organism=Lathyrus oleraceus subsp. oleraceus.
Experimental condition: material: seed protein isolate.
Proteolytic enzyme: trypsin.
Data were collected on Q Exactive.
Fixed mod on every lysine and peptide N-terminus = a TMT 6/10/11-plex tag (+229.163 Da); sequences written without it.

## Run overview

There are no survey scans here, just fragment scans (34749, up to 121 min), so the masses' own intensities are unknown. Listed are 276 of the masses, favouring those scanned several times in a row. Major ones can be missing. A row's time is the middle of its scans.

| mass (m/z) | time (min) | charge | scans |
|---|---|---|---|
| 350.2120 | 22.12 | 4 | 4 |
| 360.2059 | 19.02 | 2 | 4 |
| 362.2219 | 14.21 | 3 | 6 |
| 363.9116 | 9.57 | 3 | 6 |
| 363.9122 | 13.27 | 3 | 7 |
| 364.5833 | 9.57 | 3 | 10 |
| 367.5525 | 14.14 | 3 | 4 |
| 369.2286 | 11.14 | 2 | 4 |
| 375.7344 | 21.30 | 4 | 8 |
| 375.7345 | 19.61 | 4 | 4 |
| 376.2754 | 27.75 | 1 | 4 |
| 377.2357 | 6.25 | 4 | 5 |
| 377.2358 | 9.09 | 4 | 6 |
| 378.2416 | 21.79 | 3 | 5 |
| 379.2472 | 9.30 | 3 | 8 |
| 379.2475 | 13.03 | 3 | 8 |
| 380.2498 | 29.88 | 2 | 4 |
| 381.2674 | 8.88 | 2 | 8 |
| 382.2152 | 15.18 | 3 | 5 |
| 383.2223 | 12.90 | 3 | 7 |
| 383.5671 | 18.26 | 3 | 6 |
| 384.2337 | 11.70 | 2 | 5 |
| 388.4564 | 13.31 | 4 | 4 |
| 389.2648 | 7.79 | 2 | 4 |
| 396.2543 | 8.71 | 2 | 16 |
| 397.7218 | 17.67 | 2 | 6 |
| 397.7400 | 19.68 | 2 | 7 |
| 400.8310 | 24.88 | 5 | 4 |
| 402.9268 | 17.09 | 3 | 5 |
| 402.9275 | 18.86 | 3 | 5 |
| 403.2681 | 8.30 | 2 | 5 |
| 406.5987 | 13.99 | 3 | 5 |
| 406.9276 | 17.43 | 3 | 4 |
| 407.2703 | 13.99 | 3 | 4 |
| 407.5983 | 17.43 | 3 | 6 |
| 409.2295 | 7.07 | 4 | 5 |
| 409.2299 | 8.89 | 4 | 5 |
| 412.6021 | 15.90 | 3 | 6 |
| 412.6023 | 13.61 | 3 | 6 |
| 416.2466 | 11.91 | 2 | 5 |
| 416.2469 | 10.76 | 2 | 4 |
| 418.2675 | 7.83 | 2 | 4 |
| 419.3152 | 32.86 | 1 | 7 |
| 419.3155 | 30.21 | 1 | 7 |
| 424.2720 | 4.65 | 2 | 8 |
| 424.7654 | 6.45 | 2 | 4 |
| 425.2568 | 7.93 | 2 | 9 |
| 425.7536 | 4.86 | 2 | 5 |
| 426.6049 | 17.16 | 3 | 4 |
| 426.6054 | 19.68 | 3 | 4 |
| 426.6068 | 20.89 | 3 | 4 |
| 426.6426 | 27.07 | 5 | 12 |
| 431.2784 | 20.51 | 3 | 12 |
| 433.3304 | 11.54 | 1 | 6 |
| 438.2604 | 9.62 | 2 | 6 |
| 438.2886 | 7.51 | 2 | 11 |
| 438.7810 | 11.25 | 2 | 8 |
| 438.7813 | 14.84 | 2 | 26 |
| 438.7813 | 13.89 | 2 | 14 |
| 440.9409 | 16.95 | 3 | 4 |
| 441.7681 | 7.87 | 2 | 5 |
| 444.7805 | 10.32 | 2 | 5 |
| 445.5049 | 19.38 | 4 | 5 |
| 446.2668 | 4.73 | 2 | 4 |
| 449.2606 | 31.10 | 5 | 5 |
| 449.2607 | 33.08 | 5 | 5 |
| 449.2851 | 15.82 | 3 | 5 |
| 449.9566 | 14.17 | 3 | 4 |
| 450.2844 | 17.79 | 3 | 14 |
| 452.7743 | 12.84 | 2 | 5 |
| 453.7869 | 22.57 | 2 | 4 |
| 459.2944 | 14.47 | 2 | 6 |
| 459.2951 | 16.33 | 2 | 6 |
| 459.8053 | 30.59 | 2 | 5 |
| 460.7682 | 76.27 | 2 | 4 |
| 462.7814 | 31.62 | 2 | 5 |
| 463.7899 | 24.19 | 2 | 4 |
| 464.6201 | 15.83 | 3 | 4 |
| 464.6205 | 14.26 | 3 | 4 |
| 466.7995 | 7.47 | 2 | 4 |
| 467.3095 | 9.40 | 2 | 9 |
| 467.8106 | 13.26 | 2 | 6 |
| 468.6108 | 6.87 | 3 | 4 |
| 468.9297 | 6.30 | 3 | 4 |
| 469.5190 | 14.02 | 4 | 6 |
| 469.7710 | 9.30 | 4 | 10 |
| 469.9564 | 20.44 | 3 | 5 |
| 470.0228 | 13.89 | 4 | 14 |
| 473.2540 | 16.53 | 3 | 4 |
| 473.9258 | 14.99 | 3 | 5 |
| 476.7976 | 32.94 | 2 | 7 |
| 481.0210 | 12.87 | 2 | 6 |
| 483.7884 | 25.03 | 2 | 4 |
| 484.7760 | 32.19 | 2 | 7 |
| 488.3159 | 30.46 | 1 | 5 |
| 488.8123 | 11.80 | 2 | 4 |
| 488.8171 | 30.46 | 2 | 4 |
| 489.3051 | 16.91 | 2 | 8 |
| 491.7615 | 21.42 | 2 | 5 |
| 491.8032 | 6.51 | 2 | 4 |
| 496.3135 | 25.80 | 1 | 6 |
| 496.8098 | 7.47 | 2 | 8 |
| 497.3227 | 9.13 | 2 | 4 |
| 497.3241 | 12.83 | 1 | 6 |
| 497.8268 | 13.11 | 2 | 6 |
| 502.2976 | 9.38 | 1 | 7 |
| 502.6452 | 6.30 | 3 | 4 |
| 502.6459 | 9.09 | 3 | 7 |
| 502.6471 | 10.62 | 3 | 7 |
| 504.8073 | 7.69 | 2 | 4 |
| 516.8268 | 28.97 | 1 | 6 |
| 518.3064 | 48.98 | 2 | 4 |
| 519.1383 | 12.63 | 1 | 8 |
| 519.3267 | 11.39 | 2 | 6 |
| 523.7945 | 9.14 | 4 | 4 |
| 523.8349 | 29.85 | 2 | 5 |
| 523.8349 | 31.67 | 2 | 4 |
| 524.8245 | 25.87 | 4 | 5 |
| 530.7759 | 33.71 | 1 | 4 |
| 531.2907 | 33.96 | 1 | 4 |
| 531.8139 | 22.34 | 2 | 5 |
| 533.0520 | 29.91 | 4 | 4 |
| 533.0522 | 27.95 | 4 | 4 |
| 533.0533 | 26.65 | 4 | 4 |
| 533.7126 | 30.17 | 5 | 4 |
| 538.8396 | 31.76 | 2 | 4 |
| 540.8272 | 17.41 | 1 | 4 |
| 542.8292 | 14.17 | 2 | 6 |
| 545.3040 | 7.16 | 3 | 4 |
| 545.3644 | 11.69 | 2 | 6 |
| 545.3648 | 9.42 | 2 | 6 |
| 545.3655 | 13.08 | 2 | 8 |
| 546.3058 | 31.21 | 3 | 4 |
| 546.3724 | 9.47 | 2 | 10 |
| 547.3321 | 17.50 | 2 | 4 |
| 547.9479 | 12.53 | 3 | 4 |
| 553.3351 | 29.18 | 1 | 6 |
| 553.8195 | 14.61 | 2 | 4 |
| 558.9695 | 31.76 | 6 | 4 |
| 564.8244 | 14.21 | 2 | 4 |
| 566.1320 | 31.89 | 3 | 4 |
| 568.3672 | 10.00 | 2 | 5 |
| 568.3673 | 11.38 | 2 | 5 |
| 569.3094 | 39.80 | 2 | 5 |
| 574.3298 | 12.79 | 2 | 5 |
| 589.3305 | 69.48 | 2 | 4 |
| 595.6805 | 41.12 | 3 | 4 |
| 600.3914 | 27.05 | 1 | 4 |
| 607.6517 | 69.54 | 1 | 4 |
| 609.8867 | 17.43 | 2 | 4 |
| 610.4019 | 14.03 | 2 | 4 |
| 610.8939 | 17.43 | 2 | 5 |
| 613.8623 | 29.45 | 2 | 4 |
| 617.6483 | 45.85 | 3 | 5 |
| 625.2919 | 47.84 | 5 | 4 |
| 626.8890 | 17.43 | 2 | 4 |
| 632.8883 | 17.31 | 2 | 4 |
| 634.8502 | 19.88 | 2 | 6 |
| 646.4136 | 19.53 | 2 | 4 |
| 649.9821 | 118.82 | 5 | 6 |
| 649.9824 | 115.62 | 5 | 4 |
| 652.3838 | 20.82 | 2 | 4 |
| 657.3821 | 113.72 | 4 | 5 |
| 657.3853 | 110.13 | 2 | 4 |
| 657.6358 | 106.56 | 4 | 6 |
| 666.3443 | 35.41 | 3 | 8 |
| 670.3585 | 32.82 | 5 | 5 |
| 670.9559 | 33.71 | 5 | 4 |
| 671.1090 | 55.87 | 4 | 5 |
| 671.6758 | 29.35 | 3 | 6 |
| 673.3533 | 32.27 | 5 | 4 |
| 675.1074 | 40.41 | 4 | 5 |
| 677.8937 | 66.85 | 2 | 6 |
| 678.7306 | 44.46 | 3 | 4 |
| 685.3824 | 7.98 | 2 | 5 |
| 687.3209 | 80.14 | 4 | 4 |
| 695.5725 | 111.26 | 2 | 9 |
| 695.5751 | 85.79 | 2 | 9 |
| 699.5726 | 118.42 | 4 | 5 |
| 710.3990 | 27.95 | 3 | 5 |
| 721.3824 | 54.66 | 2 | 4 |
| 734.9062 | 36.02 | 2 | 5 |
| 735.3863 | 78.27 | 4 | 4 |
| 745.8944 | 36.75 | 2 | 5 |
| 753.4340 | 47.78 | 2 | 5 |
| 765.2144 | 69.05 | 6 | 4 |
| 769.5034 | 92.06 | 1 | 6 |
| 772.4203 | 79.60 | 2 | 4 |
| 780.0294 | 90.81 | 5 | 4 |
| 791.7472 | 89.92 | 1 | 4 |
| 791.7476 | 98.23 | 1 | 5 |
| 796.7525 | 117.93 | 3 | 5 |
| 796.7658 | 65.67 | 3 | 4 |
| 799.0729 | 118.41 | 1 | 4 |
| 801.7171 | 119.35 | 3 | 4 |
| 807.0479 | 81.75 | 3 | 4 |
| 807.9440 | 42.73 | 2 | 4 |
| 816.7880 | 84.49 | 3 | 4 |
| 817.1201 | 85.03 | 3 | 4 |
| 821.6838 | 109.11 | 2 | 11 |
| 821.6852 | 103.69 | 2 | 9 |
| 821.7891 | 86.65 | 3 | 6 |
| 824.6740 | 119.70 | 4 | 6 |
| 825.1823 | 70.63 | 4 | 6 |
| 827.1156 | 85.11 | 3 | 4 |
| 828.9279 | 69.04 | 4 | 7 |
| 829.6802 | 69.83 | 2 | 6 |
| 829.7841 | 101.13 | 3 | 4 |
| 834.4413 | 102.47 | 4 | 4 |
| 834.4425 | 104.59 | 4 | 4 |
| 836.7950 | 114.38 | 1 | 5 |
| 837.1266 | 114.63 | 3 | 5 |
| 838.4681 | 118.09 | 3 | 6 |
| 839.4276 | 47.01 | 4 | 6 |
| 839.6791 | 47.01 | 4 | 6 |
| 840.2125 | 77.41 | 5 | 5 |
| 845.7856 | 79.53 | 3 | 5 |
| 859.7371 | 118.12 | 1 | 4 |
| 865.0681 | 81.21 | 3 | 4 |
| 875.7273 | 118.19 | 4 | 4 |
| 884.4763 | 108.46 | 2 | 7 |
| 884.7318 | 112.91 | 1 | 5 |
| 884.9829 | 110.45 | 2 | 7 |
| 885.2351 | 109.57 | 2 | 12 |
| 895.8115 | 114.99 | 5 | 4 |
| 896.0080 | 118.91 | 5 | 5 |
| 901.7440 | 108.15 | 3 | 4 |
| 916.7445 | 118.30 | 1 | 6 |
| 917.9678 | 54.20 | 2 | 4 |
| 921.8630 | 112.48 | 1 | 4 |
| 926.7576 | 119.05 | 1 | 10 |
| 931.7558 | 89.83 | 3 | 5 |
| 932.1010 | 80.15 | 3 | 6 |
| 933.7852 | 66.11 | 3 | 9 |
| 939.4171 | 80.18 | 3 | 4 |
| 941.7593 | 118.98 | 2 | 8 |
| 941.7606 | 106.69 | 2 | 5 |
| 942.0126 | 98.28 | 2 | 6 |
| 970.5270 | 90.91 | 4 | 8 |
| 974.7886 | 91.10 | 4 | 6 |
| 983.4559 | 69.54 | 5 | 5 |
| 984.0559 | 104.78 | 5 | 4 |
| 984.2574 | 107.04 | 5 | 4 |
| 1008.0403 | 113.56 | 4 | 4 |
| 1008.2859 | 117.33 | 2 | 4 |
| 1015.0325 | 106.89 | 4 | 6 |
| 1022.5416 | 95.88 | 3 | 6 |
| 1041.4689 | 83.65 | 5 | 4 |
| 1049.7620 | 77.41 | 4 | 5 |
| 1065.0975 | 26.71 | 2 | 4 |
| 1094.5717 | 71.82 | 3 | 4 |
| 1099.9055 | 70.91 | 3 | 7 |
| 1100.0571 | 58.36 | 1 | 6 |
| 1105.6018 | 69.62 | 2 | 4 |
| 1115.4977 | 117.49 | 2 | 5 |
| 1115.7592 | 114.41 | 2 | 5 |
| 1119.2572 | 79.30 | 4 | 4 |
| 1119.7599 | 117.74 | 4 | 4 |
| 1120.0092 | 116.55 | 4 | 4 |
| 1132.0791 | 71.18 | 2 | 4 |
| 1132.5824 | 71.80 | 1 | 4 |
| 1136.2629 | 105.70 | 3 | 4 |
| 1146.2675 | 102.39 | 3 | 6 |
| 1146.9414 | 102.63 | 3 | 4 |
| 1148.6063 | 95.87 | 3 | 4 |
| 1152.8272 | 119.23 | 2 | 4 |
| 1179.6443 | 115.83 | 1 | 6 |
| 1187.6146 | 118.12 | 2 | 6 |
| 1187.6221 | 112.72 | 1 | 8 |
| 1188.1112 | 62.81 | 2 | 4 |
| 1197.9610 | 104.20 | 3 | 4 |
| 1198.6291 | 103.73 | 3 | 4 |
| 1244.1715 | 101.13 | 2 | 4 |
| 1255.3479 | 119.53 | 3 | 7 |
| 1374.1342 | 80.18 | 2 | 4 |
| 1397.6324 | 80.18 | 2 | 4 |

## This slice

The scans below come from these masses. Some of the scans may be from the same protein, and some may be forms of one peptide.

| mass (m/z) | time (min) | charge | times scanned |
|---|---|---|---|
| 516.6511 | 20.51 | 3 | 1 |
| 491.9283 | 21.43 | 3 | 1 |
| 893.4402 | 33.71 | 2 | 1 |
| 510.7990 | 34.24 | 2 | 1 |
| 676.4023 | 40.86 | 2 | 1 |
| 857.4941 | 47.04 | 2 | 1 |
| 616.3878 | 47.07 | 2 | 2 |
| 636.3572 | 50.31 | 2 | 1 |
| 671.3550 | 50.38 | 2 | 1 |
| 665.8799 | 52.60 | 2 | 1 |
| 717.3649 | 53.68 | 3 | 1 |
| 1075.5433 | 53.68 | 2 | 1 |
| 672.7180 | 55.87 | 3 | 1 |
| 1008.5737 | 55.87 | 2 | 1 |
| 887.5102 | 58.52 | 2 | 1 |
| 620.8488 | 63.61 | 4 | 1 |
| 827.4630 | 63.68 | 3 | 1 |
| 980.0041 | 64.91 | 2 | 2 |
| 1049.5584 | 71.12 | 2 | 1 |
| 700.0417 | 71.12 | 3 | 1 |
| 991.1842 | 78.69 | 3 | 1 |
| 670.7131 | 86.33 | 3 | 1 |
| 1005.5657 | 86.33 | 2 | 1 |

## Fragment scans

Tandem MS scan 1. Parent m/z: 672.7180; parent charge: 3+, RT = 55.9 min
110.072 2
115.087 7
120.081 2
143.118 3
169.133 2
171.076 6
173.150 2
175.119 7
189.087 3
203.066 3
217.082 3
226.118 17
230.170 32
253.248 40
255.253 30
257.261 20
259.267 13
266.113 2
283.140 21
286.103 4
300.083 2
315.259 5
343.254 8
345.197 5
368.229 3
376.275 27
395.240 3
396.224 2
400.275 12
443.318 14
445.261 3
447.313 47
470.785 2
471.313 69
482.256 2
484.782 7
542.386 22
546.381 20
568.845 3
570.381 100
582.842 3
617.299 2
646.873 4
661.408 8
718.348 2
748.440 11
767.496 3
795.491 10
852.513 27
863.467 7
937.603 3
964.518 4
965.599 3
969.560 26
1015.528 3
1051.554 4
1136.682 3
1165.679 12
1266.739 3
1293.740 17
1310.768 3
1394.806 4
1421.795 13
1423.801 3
Interpretation: IGAVPQGLSTDSDVAK, probability 99%
From: Endoplasmin homolog (KIW84_060072, A0A9D4VYL1)
Ions assigned: 171.08 int. ST-H2O; 189.09 int. ST; 203.07 int. DS; 217.08 int. TD; 226.12 int. PQ; 230.17 tag ion; 283.14 int. PQG; 315.26 a1; 343.25 b1; 376.28 y1; 396.22 int. AVPQ; 400.28 b2; 443.32 a3; 447.31 y2; 471.31 b3; 542.39 a4; 546.38 y3; 570.38 b4; 661.41 y4; 748.44 y5; 767.50 a6; 795.49 b6; 852.51 b7; 863.47 y6; 937.60 a8; 964.52 y7; 965.60 b8; 1051.55 y8

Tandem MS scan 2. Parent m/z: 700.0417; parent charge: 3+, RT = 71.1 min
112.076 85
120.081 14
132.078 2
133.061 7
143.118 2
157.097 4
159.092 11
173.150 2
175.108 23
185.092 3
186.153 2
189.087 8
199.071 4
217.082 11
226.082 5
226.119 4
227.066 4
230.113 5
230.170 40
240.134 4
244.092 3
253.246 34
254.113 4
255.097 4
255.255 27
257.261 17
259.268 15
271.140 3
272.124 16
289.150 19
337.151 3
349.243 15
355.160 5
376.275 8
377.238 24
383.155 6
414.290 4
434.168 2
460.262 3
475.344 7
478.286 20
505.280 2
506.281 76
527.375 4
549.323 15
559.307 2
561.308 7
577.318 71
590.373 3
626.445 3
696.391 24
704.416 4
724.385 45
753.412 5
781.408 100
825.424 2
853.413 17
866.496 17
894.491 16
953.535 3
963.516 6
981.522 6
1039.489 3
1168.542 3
Interpretation: ETTYEWELLNDVK, probability 90%
From: Endoplasmin homolog (KIW84_060072, A0A9D4VYL1)
Ions assigned: 159.09 W immonium; 230.17 tag ion; 376.28 y1; 460.26 b2; 475.34 y2; 561.31 b3; 590.37 y3; 704.42 y4; 724.39 b4; 825.42 a5; 853.41 b5; 1039.49 b6; 1168.54 b7

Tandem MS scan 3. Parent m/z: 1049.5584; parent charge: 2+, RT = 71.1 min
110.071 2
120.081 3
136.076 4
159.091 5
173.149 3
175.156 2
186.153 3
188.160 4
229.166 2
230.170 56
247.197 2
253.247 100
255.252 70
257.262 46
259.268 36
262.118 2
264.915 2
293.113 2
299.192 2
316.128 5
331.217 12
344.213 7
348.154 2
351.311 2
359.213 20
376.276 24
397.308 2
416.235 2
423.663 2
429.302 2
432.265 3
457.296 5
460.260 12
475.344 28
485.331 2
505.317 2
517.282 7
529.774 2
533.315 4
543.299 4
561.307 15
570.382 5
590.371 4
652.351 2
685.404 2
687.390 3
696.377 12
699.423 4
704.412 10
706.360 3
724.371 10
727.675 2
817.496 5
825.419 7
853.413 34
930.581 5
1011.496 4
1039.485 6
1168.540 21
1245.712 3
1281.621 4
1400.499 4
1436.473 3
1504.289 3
The same neutral mass as scan 2, in a different charge state and at about the same time. The peaks in common include scan 2's b4, b5, b6, b7, y1, y2, y3 and y4.
Interpretation: ETTYEWELLNDVK, probability 99%
From: Endoplasmin homolog (KIW84_060072, A0A9D4VYL1)
Ions assigned: 136.08 Y immonium; 159.09 W immonium; 230.17 tag ion; 331.22 a1; 359.21 b1; 376.28 y1; 432.27 a2; 460.26 b2; 475.34 y2; 533.32 a3; 543.30 b3-H2O; 561.31 b3; 590.37 y3; 687.39 y4-NH3; 696.38 a4; 704.41 y4; 706.36 b4-H2O; 724.37 b4; 817.50 y5; 825.42 a5; 853.41 b5; 930.58 y6; 1011.50 a6; 1039.49 b6; 1168.54 b7; 1245.71 y8; 1281.62 b8

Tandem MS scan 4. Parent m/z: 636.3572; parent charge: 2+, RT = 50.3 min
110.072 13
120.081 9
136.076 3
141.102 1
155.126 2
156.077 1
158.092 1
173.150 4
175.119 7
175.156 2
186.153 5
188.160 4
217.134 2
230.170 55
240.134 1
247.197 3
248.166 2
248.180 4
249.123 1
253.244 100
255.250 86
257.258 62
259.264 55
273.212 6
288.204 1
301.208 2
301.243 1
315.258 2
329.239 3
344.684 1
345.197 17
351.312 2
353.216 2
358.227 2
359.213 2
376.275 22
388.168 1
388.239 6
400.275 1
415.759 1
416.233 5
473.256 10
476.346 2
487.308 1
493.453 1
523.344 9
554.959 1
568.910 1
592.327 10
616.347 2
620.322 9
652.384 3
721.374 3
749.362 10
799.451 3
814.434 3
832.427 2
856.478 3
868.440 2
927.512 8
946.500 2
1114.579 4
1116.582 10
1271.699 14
Interpretation: DAGFEFK, probability 99%
From: NAD-dependent epimerase/dehydratase domain-containing protein (KIW84_033837, A0A9D4XXX5)
Ions assigned: 120.08 F immonium; 230.17 tag ion; 345.20 b1; 376.28 y1; 388.24 a2; 416.23 b2; 473.26 b3; 523.34 y2; 592.33 a4; 620.32 b4; 652.38 y3; 721.37 a5; 749.36 b5; 799.45 y4; 856.48 y5; 927.51 y6; 1271.70 p

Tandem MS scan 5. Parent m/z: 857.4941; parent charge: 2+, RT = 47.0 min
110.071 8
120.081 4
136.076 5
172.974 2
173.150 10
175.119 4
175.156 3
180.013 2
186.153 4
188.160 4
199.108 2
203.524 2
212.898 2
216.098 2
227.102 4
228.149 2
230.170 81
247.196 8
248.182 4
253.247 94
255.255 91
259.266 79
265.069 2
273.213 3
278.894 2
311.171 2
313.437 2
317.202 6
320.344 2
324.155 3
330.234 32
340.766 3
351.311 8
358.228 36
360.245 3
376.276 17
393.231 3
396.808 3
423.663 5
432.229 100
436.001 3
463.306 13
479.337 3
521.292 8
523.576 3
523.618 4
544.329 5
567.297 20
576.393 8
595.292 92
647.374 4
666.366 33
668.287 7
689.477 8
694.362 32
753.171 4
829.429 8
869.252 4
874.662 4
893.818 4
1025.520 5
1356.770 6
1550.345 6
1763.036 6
Interpretation: QPPESQELLSK, probability 65%
From: Uncharacterized protein (KIW84_040005, A0A9D4X7F9), if the peptide is right
Ions assigned: 230.17 tag ion; 330.23 a1; 358.23 b1; 376.28 y1; 463.31 y2; 576.39 y3; 689.48 y4; 1025.52 b7; 1356.77 y10

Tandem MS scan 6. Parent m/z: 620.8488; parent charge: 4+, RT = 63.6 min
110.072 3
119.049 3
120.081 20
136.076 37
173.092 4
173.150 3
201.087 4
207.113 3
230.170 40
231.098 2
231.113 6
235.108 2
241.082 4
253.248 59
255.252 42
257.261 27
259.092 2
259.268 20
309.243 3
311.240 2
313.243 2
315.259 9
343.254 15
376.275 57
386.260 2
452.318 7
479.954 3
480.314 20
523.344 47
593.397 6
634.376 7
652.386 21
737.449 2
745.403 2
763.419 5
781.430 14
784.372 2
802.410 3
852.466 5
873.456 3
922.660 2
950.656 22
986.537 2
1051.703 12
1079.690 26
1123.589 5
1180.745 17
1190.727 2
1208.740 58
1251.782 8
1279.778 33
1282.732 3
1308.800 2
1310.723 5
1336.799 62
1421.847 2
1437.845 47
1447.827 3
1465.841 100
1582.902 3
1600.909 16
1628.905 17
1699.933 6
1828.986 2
Interpretation: LHLKEEAGEYAEEFK, probability 99%
From: Endoplasmin homolog (KIW84_060072, A0A9D4VYL1)
Ions assigned: 110.07 H immonium; 120.08 F immonium; 136.08 Y immonium; 173.09 int. EA-CO; 201.09 int. EA; 207.11 int. YA-CO; 230.17 tag ion; 231.10 int. EE-CO; 235.11 int. YA; 241.08 int. EE-H2O; 259.09 int. EE; 315.26 a1; 343.25 b1; 376.28 y1; 452.32 a2; 480.31 b2; 523.34 y2; 593.40 b3; 634.38 y3-H2O; 652.39 y3; 737.45 int. HLKE; 763.42 y4-H2O; 781.43 y4; 852.47 y5; 922.66 a4; 950.66 b4; 1051.70 a5; 1079.69 b5; 1180.75 a6; 1190.73 b6-H2O; 1208.74 b6; 1251.78 a7; 1279.78 b7; 1308.80 a8; 1336.80 b8; 1437.85 a9; 1447.83 b9-H2O; 1465.84 b9; 1600.91 a10; 1628.91 b10; 1699.93 b11; 1828.99 b12

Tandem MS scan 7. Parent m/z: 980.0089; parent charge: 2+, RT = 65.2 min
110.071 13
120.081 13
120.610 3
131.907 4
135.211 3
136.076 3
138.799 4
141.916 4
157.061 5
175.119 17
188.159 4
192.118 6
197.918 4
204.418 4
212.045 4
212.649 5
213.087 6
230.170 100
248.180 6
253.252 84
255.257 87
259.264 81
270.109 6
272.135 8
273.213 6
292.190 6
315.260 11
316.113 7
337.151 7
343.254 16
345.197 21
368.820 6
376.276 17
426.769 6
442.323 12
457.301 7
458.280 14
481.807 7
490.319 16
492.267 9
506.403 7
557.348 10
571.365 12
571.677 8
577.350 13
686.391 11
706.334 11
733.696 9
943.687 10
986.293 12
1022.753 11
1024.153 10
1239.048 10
Interpretation: no reliable match

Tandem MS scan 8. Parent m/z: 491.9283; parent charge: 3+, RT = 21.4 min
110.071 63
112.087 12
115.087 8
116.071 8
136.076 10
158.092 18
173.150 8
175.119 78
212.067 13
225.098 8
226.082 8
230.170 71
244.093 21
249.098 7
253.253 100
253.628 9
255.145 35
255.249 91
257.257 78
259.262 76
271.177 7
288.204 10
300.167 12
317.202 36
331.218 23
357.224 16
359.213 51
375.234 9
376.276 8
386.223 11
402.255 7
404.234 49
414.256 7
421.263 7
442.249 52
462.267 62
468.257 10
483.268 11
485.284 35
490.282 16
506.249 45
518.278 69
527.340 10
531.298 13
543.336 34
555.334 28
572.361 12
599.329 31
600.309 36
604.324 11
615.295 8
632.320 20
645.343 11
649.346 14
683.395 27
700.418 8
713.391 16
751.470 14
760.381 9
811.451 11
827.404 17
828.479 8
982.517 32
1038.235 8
Interpretation: EM[Oxidation]LQQHSSLR, probability 99%
From: Endoplasmin homolog (KIW84_060072, A0A9D4VYL1)
Ions assigned: 110.07 H immonium; 112.09 R-NH3 immonium; 158.09 y1-NH3; 175.12 y1; 230.17 tag ion; 271.18 y2-NH3; 288.20 y2; 300.17 y5++; 331.22 a1; 357.22 y3-H2O; 359.21 b1; 375.23 y3; 442.25 b2-CH4SO; 462.27 y4; 506.25 b2; 555.33 b3-CH4SO; 599.33 y5; 683.40 b4-CH4SO; 811.45 b5-CH4SO

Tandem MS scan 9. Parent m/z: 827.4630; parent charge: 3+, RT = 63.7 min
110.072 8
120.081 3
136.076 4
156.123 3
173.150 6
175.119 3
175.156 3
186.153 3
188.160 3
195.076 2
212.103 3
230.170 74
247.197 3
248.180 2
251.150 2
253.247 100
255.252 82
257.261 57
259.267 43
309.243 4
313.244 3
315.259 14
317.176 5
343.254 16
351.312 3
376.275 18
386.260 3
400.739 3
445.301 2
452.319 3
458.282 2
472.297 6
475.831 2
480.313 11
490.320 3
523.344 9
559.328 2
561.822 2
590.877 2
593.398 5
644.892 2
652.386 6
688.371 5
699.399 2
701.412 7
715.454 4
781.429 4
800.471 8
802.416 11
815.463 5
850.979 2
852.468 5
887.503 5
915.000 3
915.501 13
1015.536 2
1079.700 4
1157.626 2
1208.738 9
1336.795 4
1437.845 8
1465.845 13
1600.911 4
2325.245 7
Same neutral mass as scan 6, in a different charge state and at about the same time. Shared peaks include scan 6's b6, b8, b9, y1, y2, y3, y4 and y5.
Interpretation: LHLKEEAGEYAEEFK, probability 99%
From: Endoplasmin homolog (KIW84_060072, A0A9D4VYL1)
Ions assigned: 110.07 H immonium; 120.08 F immonium; 136.08 Y immonium; 230.17 tag ion; 315.26 a1; 343.25 b1; 376.28 y1; 452.32 a2; 475.83 b4++; 480.31 b2; 523.34 y2; 593.40 b3; 652.39 y3; 781.43 y4; 852.47 y5; 915.00 b12++; 1015.54 y6; 1079.70 b5; 1208.74 b6; 1336.80 b8; 1437.85 a9; 1465.85 b9

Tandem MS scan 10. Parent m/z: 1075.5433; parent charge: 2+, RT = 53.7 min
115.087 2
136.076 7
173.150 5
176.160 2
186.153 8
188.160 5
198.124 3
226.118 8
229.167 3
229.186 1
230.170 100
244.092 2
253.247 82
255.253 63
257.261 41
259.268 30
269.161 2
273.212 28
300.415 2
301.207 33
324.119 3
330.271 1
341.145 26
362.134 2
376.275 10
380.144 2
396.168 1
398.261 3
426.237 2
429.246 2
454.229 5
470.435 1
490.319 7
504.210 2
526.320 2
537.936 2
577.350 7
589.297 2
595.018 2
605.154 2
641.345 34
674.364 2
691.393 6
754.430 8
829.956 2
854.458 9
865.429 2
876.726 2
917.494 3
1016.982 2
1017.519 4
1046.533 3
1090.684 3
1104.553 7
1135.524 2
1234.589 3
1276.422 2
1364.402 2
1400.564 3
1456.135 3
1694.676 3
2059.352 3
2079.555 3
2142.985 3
Interpretation: APQDLYESYYNSNK, probability 99%
From: Endoplasmin homolog (KIW84_060072, A0A9D4VYL1)
Ions assigned: 136.08 Y immonium; 230.17 tag ion; 273.21 a1; 301.21 b1; 341.15 int. PQD; 362.13 int. YES-H2O; 376.28 y1; 380.14 int. YES; 398.26 b2; 454.23 int. PQDL; 490.32 y2; 526.32 b3; 577.35 y3; 641.35 b4; 674.36 y4-NH3; 691.39 y4; 754.43 b5; 854.46 y5; 917.49 b6; 1017.52 y6; 1046.53 b7; 1104.55 y7

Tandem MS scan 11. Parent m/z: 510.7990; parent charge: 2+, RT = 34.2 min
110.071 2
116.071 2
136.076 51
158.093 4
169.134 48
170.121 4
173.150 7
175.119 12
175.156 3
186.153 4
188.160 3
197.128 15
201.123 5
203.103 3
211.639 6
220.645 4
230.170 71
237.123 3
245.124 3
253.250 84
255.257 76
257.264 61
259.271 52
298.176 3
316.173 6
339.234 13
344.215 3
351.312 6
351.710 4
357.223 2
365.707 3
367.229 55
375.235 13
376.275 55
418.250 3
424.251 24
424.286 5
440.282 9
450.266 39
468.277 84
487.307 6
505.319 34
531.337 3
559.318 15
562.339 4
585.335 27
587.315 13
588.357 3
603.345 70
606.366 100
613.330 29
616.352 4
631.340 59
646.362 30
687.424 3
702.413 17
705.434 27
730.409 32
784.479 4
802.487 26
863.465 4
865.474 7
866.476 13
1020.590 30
Interpretation: TSLDISR, probability 90%
From: Endoplasmin homolog (KIW84_060072, A0A9D4VYL1)
Ions assigned: 158.09 y1-NH3; 175.12 y1; 230.17 tag ion; 237.12 y4-NH3++; 245.12 y2-NH3; 357.22 y3-H2O; 375.24 y3; 418.25 b2; 531.34 b3; 585.34 y5-H2O; 603.35 y5; 646.36 b4; 1020.59 p
Another precursor seems to contribute: HTYVPVTEK [z=3] - 376.28 y1; 468.28 b2; 505.32 y2; 606.37 y3; 631.34 b3; 705.43 y4; 730.41 b4; 802.49 y5

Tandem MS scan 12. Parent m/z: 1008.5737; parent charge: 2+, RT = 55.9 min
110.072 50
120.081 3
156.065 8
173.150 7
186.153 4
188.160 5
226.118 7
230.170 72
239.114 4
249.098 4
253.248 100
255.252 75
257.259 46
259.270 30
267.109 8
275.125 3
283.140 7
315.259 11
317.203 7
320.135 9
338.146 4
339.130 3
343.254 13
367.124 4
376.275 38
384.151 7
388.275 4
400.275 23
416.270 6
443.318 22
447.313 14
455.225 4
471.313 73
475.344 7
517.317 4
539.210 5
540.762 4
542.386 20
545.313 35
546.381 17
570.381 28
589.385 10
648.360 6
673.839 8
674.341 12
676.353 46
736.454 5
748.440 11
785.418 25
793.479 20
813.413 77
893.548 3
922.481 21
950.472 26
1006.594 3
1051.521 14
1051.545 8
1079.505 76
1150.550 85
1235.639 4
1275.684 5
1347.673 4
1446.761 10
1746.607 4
Same neutral mass as scan 1, at another charge and at about the same time. The peaks in common include that scan's b2, b3, b4, y1, y2, y3, y5 and y8.
Interpretation: IGAVPQGLSTDSDVAK, probability 99%
From: Endoplasmin homolog (KIW84_060072, A0A9D4VYL1)
Ions assigned: 230.17 tag ion; 283.14 int. PQG; 315.26 a1; 343.25 b1; 376.28 y1; 400.28 b2; 443.32 a3; 447.31 y2; 471.31 b3; 542.39 a4; 546.38 y3; 570.38 b4; 748.44 y5; 1051.55 y8; 1446.76 y12

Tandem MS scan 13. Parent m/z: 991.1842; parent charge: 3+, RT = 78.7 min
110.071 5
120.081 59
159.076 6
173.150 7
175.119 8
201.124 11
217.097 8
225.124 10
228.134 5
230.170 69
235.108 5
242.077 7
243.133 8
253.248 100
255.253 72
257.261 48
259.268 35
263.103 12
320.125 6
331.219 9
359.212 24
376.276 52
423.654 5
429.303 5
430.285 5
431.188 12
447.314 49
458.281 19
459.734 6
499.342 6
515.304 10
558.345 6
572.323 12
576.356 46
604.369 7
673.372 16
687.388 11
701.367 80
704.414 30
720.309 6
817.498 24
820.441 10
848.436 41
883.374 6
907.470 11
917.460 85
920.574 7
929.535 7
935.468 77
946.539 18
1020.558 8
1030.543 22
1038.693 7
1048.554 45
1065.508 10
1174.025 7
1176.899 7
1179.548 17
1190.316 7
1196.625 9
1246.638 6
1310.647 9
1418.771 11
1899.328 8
Interpretation: EVGGEFSIFDGSVTGSNLELQEAK, probability 99%
From: Activator of Hsp90 ATPase AHSA1-like N-terminal domain-containing protein (KIW84_032320, A0A9D4XU02)
Ions assigned: 120.08 F immonium; 159.08 int. TG; 201.12 int. SI; 217.10 int. FS-H2O; 225.12 int. LE-H2O; 228.13 int. NL; 230.17 tag ion; 235.11 int. FS; 243.13 int. LE; 263.10 int. FD; 320.13 int. FDG; 331.22 a1; 359.21 b1; 376.28 y1; 429.30 y2-H2O; 430.29 a2; 447.31 y2; 458.28 b2; 515.30 b3; 558.35 y3-H2O; 572.32 b4; 576.36 y3; 673.37 a5; 687.39 y4-NH3; 701.37 b5; 704.41 y4; 817.50 y5; 820.44 a6; 848.44 b6; 907.47 a7; 917.46 b7-H2O; 935.47 b7; 946.54 y6; 1020.56 a8; 1030.54 b8-H2O; 1048.55 b8; 1310.65 b10; 1418.77 y11

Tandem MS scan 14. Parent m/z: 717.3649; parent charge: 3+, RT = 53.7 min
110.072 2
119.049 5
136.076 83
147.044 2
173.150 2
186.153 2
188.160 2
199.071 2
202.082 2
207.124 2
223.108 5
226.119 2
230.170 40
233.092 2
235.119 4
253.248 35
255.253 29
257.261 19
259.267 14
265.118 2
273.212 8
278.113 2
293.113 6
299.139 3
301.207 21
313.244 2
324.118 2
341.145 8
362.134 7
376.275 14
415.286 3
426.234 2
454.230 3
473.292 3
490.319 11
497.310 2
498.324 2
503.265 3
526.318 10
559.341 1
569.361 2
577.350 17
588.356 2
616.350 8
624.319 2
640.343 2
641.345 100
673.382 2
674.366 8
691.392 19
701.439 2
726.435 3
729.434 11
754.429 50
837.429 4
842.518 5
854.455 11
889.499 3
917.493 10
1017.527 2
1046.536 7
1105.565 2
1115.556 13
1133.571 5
Same neutral mass as scan 10, in a different charge state and at about the same time. Shared peaks include scan 10's b6, b7, y1, y2, y3, y4, y5 and y6.
Interpretation: APQDLYESYYNSNK, probability 99%
From: Endoplasmin homolog (KIW84_060072, A0A9D4VYL1)
Ions assigned: 136.08 Y immonium; 202.08 int. NS; 226.12 int. PQ; 230.17 tag ion; 265.12 int. YE-CO; 273.21 a1; 278.11 int. YN; 293.11 int. YE; 301.21 b1; 341.15 int. PQD; 376.28 y1; 454.23 int. PQDL; 473.29 y2-NH3; 490.32 y2; 498.32 a3; 526.32 b3; 559.34 y3-H2O; 577.35 y3; 624.32 b4-NH3; 641.35 b4; 673.38 y4-H2O; 674.37 y4-NH3; 691.39 y4; 726.44 a5; 754.43 b5; 837.43 y5-NH3; 854.46 y5; 889.50 a6; 917.49 b6; 1017.53 y6; 1046.54 b7; 1105.57 a8; 1115.56 b8-H2O; 1133.57 b8

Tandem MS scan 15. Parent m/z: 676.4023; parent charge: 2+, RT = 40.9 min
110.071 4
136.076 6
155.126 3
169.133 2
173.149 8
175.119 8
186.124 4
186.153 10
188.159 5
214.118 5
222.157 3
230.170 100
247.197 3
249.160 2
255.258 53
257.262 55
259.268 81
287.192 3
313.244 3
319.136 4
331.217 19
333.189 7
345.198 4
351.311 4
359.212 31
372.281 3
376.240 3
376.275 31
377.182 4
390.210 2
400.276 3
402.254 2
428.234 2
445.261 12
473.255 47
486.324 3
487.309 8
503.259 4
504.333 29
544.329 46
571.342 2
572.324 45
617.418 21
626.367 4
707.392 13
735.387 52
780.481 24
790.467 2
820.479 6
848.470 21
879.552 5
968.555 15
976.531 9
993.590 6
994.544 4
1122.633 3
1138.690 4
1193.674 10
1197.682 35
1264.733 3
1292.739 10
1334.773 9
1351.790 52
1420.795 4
Interpretation: ENVYIQK, probability 99%
From: ATPase inhibitor (KIW84_066175, A0A9D4WF23)
Ions assigned: 136.08 Y immonium; 186.12 int. NV-CO; 214.12 int. NV; 230.17 tag ion; 331.22 a1; 359.21 b1; 376.28 y1; 377.18 int. NVY; 445.26 a2; 473.26 b2; 486.32 y2-H2O; 487.31 y2-NH3; 504.33 y2; 544.33 a3; 572.32 b3; 617.42 y3; 707.39 a4; 735.39 b4; 780.48 y4; 820.48 a5; 848.47 b5; 879.55 y5; 976.53 b6; 993.59 y6; 1351.79 p
Another precursor seems to contribute: DHEKPVQQVIAEM[Oxidation]TNGGVDR [z=4] - 175.12 y1; 503.26 y5; 968.56 b4; 1292.74 b7; 1420.80 b8

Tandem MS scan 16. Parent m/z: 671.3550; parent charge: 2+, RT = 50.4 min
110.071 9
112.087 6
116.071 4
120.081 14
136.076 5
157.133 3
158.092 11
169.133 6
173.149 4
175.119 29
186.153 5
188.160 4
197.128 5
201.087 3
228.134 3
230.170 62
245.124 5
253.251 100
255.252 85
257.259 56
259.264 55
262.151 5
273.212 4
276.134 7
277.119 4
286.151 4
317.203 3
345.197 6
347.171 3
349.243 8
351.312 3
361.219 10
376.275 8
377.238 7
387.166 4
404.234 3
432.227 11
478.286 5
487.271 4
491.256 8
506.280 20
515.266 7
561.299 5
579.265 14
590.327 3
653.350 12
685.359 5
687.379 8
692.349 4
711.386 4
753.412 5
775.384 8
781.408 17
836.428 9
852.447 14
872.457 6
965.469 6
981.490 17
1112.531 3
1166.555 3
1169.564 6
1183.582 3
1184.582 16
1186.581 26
Interpretation: FEFQAEVSR, probability 99%
From: Endoplasmin homolog (KIW84_060072, A0A9D4VYL1)
Ions assigned: 112.09 R-NH3 immonium; 120.08 F immonium; 158.09 y1-NH3; 175.12 y1; 230.17 tag ion; 245.12 y2-NH3; 262.15 y2; 347.17 int. FQA; 349.24 a1; 361.22 y3; 377.24 b1; 478.29 a2; 506.28 b2; 561.30 y5; 653.35 b3; 753.41 a4; 781.41 b4; 836.43 y7; 852.45 b5; 965.47 y8; 981.49 b6

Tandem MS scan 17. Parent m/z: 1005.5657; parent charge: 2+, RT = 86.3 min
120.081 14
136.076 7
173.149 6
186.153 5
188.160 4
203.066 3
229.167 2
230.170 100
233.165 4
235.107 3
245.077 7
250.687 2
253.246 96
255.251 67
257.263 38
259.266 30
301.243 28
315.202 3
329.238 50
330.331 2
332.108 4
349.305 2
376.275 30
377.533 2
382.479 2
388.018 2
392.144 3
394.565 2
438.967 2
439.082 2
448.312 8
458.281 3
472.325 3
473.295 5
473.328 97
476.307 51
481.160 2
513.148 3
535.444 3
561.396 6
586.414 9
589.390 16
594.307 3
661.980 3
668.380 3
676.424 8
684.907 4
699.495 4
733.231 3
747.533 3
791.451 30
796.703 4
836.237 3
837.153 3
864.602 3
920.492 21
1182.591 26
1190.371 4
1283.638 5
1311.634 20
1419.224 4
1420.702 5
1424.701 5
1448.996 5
Interpretation: VFISDEFDELLPK, probability 99%
From: Endoplasmin homolog (KIW84_060072, A0A9D4VYL1)
Ions assigned: 120.08 F immonium; 203.07 int. SD; 230.17 tag ion; 245.08 int. DE; 301.24 a1; 329.24 b1; 332.11 int. SDE; 376.28 y1; 392.14 int. DEF; 448.31 a2; 473.33 y2; 476.31 b2; 561.40 a3; 586.41 y3; 589.39 b3; 676.42 b4; 699.50 y4; 791.45 b5; 920.49 b6; 1182.59 b8; 1283.64 a9; 1311.63 b9; 1424.70 b10

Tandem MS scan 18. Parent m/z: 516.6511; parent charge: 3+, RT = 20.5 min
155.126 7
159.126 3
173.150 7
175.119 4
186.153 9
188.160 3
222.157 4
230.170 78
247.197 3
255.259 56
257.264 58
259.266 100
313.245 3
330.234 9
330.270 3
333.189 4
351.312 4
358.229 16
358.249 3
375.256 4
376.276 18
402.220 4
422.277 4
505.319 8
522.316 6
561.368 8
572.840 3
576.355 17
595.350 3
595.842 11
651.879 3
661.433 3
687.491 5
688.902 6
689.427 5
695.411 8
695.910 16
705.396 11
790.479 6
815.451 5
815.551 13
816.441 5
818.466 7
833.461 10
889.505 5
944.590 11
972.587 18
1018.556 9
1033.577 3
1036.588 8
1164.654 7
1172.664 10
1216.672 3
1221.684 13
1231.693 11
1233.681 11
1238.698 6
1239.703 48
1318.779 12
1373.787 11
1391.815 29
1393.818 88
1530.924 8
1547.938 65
Interpretation: QKQEAEK, probability 99%
From: ATPase inhibitor (KIW84_066175, A0A9D4WF23)
Ions assigned: 230.17 tag ion; 330.23 a1; 358.23 b1; 358.25 b2++; 376.28 y1; 422.28 b3++; 505.32 y2; 522.32 b5++; 576.36 y3; 687.49 a2; 705.40 y4; 815.45 y5-H2O; 815.55 a3; 833.46 y5; 944.59 a4; 972.59 b4; 1172.66 b6; 1547.94 p

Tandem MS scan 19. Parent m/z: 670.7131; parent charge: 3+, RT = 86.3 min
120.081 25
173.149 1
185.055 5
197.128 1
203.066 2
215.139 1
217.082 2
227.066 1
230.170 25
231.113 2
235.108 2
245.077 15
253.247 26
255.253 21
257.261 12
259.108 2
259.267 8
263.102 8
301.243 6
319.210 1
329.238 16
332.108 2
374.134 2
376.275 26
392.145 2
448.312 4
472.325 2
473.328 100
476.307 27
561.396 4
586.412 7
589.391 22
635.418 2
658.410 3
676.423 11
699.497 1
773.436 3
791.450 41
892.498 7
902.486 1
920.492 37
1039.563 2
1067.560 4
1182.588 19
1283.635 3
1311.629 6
The same neutral mass as scan 17, in a different charge state and at about the same time. Shared peaks include scan 17's b5, b6, b8, b9, y1, y2, y3 and y4.
Interpretation: VFISDEFDELLPK, probability 99%
From: Endoplasmin homolog (KIW84_060072, A0A9D4VYL1)
Ions assigned: 120.08 F immonium; 185.06 int. SD-H2O; 203.07 int. SD; 217.08 int. DE-CO; 227.07 int. DE-H2O; 230.17 tag ion; 235.11 int. FD-CO; 245.08 int. DE; 263.10 int. FD; 301.24 a1; 329.24 b1; 332.11 int. SDE; 374.13 int. DEF-H2O; 376.28 y1; 392.15 int. DEF; 448.31 a2; 473.33 y2; 476.31 b2; 561.40 a3; 586.41 y3; 589.39 b3; 658.41 b4-H2O; 676.42 b4; 699.50 y4; 773.44 b5-H2O; 791.45 b5; 892.50 a6; 902.49 b6-H2O; 920.49 b6; 1039.56 a7; 1067.56 b7; 1182.59 b8; 1283.64 a9; 1311.63 b9

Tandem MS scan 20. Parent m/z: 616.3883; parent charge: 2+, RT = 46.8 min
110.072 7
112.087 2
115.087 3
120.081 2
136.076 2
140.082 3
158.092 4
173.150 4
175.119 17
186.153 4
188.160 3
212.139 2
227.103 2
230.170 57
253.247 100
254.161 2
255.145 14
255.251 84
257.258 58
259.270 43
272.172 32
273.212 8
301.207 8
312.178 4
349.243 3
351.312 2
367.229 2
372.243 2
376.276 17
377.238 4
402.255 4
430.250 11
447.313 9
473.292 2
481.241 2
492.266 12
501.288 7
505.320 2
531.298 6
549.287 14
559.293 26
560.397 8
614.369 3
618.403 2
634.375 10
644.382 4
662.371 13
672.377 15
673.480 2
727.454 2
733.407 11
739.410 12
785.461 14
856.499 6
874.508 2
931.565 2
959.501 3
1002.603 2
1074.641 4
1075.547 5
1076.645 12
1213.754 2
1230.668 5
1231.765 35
Interpretation: AEEILAK, probability 50%; or AEELLAK, probability 50%
The I/L forms fit the peaks equally well.
From: Cysteine synthase (KIW84_065616, A0A9D5AAG1)
Ions assigned (first sequence): 230.17 tag ion; 273.21 a1; 301.21 b1; 376.28 y1; 402.26 a2; 430.25 b2; 447.31 y2; 531.30 a3; 559.29 b3; 560.40 y3; 644.38 a4; 672.38 b4; 673.48 y4; 785.46 b5; 856.50 b6; 931.57 y6; 1231.77 p

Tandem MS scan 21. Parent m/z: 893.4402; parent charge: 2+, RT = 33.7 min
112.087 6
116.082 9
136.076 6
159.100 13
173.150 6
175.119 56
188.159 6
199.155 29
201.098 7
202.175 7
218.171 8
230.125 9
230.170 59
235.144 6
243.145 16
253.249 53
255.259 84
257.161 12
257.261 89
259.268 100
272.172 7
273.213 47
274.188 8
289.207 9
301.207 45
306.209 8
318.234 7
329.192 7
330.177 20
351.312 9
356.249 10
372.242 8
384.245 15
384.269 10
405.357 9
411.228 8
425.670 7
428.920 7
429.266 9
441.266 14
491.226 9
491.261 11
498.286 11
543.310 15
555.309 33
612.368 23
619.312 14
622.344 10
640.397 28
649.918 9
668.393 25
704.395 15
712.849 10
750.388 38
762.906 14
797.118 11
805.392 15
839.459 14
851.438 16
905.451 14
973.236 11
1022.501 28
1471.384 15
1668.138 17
Interpretation: no reliable match

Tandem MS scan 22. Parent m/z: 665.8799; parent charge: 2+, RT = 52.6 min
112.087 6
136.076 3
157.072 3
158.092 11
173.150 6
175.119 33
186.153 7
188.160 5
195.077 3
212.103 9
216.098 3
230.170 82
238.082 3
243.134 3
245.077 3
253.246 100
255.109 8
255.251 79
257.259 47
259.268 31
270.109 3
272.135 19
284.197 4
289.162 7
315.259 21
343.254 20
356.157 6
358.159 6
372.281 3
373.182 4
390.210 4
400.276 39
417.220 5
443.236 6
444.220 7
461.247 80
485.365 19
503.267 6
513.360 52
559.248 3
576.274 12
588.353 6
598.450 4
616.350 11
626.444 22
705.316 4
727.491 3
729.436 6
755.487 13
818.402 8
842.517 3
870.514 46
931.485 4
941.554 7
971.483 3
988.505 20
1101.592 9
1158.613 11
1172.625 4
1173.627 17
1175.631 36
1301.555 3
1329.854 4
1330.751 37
Interpretation: LGIIEDATNR, probability 99%
From: Endoplasmin homolog (KIW84_060072, A0A9D4VYL1)
Ions assigned: 112.09 R-NH3 immonium; 158.09 y1-NH3; 175.12 y1; 216.10 int. TN; 230.17 tag ion; 243.13 int. IE; 245.08 int. ED; 272.14 y2-NH3; 284.20 int. GII; 289.16 y2; 315.26 a1; 343.25 b1; 358.16 int. IED; 372.28 a2; 373.18 y3-NH3; 390.21 y3; 400.28 b2; 443.24 y4-H2O; 444.22 y4-NH3; 461.25 y4; 485.37 a3; 513.36 b3; 559.25 y5-NH3; 576.27 y5; 598.45 a4; 626.44 b4; 705.32 y6; 727.49 a5; 755.49 b5; 818.40 y7; 842.52 a6; 870.51 b6; 931.49 y8; 941.55 b7; 971.48 y9-NH3; 988.51 y9; 1330.75 p

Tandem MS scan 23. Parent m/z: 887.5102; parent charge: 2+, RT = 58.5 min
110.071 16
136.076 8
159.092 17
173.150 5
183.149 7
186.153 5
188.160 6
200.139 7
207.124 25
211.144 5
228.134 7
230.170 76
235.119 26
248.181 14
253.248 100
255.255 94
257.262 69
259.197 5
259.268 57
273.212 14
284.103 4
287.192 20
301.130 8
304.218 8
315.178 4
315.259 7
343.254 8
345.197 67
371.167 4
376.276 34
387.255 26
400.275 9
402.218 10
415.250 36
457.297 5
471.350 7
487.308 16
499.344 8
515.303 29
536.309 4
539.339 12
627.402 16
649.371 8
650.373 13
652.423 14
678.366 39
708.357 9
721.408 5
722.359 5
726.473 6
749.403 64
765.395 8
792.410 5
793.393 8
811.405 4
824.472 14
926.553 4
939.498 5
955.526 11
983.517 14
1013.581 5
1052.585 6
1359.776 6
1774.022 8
Interpretation: GQPPIIDGDLYK, probability 99%
From: CS domain-containing protein (KIW84_060972, A0A9D5A1N9)
Ions assigned: 136.08 Y immonium; 230.17 tag ion; 259.20 a1; 287.19 b1; 376.28 y1; 387.26 a2; 415.25 b2; 539.34 y2; 652.42 y3; 824.47 y5; 939.50 y6; 1052.59 y7; 1359.78 y10; 1774.02 p
Another precursor seems to contribute: LGVQVAESIGTDK [z=2] - 400.28 b2; 499.34 b3; 627.40 b4; 649.37 y4; 726.47 b5; 926.55 b7; 1013.58 b8

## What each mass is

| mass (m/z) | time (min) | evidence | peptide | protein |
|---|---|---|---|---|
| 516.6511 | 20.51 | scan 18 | QKQEAEK | ATPase inhibitor (A0A9D4WF23) |
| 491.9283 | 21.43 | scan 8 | EM[Oxidation]LQQHSSLR | Endoplasmin homolog (A0A9D4VYL1) |
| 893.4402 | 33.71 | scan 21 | unassigned | - |
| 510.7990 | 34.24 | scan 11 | TSLDISR | Endoplasmin homolog (A0A9D4VYL1) |
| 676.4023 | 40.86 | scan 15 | ENVYIQK | ATPase inhibitor (A0A9D4WF23) |
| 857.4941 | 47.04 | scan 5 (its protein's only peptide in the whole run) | QPPESQELLSK (uncertain) | Uncharacterized protein (A0A9D4X7F9), if the peptide is right (rests on one peptide) |
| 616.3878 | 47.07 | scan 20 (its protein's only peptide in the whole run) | AEEILAK (I or L uncertain) | Cysteine synthase (A0A9D5AAG1) (rests on one peptide) |
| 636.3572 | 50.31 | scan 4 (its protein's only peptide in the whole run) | DAGFEFK | NAD-dependent epimerase/dehydratase domain-containing protein (A0A9D4XXX5) (rests on one peptide) |
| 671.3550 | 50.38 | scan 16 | FEFQAEVSR | Endoplasmin homolog (A0A9D4VYL1) |
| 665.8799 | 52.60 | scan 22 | LGIIEDATNR | Endoplasmin homolog (A0A9D4VYL1) |
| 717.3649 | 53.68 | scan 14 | APQDLYESYYNSNK | Endoplasmin homolog (A0A9D4VYL1) |
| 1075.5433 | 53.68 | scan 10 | APQDLYESYYNSNK | Endoplasmin homolog (A0A9D4VYL1) |
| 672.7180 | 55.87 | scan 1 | IGAVPQGLSTDSDVAK | Endoplasmin homolog (A0A9D4VYL1) |
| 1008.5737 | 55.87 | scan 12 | IGAVPQGLSTDSDVAK | Endoplasmin homolog (A0A9D4VYL1) |
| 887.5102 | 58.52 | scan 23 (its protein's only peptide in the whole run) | GQPPIIDGDLYK | CS domain-containing protein (A0A9D5A1N9) (rests on one peptide) |
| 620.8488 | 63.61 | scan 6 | LHLKEEAGEYAEEFK | Endoplasmin homolog (A0A9D4VYL1) |
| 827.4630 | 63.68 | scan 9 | LHLKEEAGEYAEEFK | Endoplasmin homolog (A0A9D4VYL1) |
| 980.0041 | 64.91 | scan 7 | unassigned | - |
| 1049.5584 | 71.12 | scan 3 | ETTYEWELLNDVK | Endoplasmin homolog (A0A9D4VYL1) |
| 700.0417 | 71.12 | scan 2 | ETTYEWELLNDVK | Endoplasmin homolog (A0A9D4VYL1) |
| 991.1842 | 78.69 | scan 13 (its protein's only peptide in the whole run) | EVGGEFSIFDGSVTGSNLELQEAK | Activator of Hsp90 ATPase AHSA1-like N-terminal domain-containing protein (A0A9D4XU02) (rests on one peptide) |
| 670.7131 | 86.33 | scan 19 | VFISDEFDELLPK | Endoplasmin homolog (A0A9D4VYL1) |
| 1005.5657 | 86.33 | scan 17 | VFISDEFDELLPK | Endoplasmin homolog (A0A9D4VYL1) |

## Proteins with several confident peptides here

- Scans 1, 2, 3, 6, 8, 9, 10, 11, 12, 14, 16, 17, 19 and 22: 9 peptides of Endoplasmin homolog (KIW84_060072, A0A9D4VYL1). These scans cover residues 48-63, 81-89, 252-266, 336-348, 403-416, 426-438, 459-468, 526-535 and 770-776 of its 817 residues.
- Scans 15 and 18: 2 peptides of ATPase inhibitor (KIW84_066175, A0A9D4WF23). These scans cover residues 43-49 and 58-64 of its 96 residues.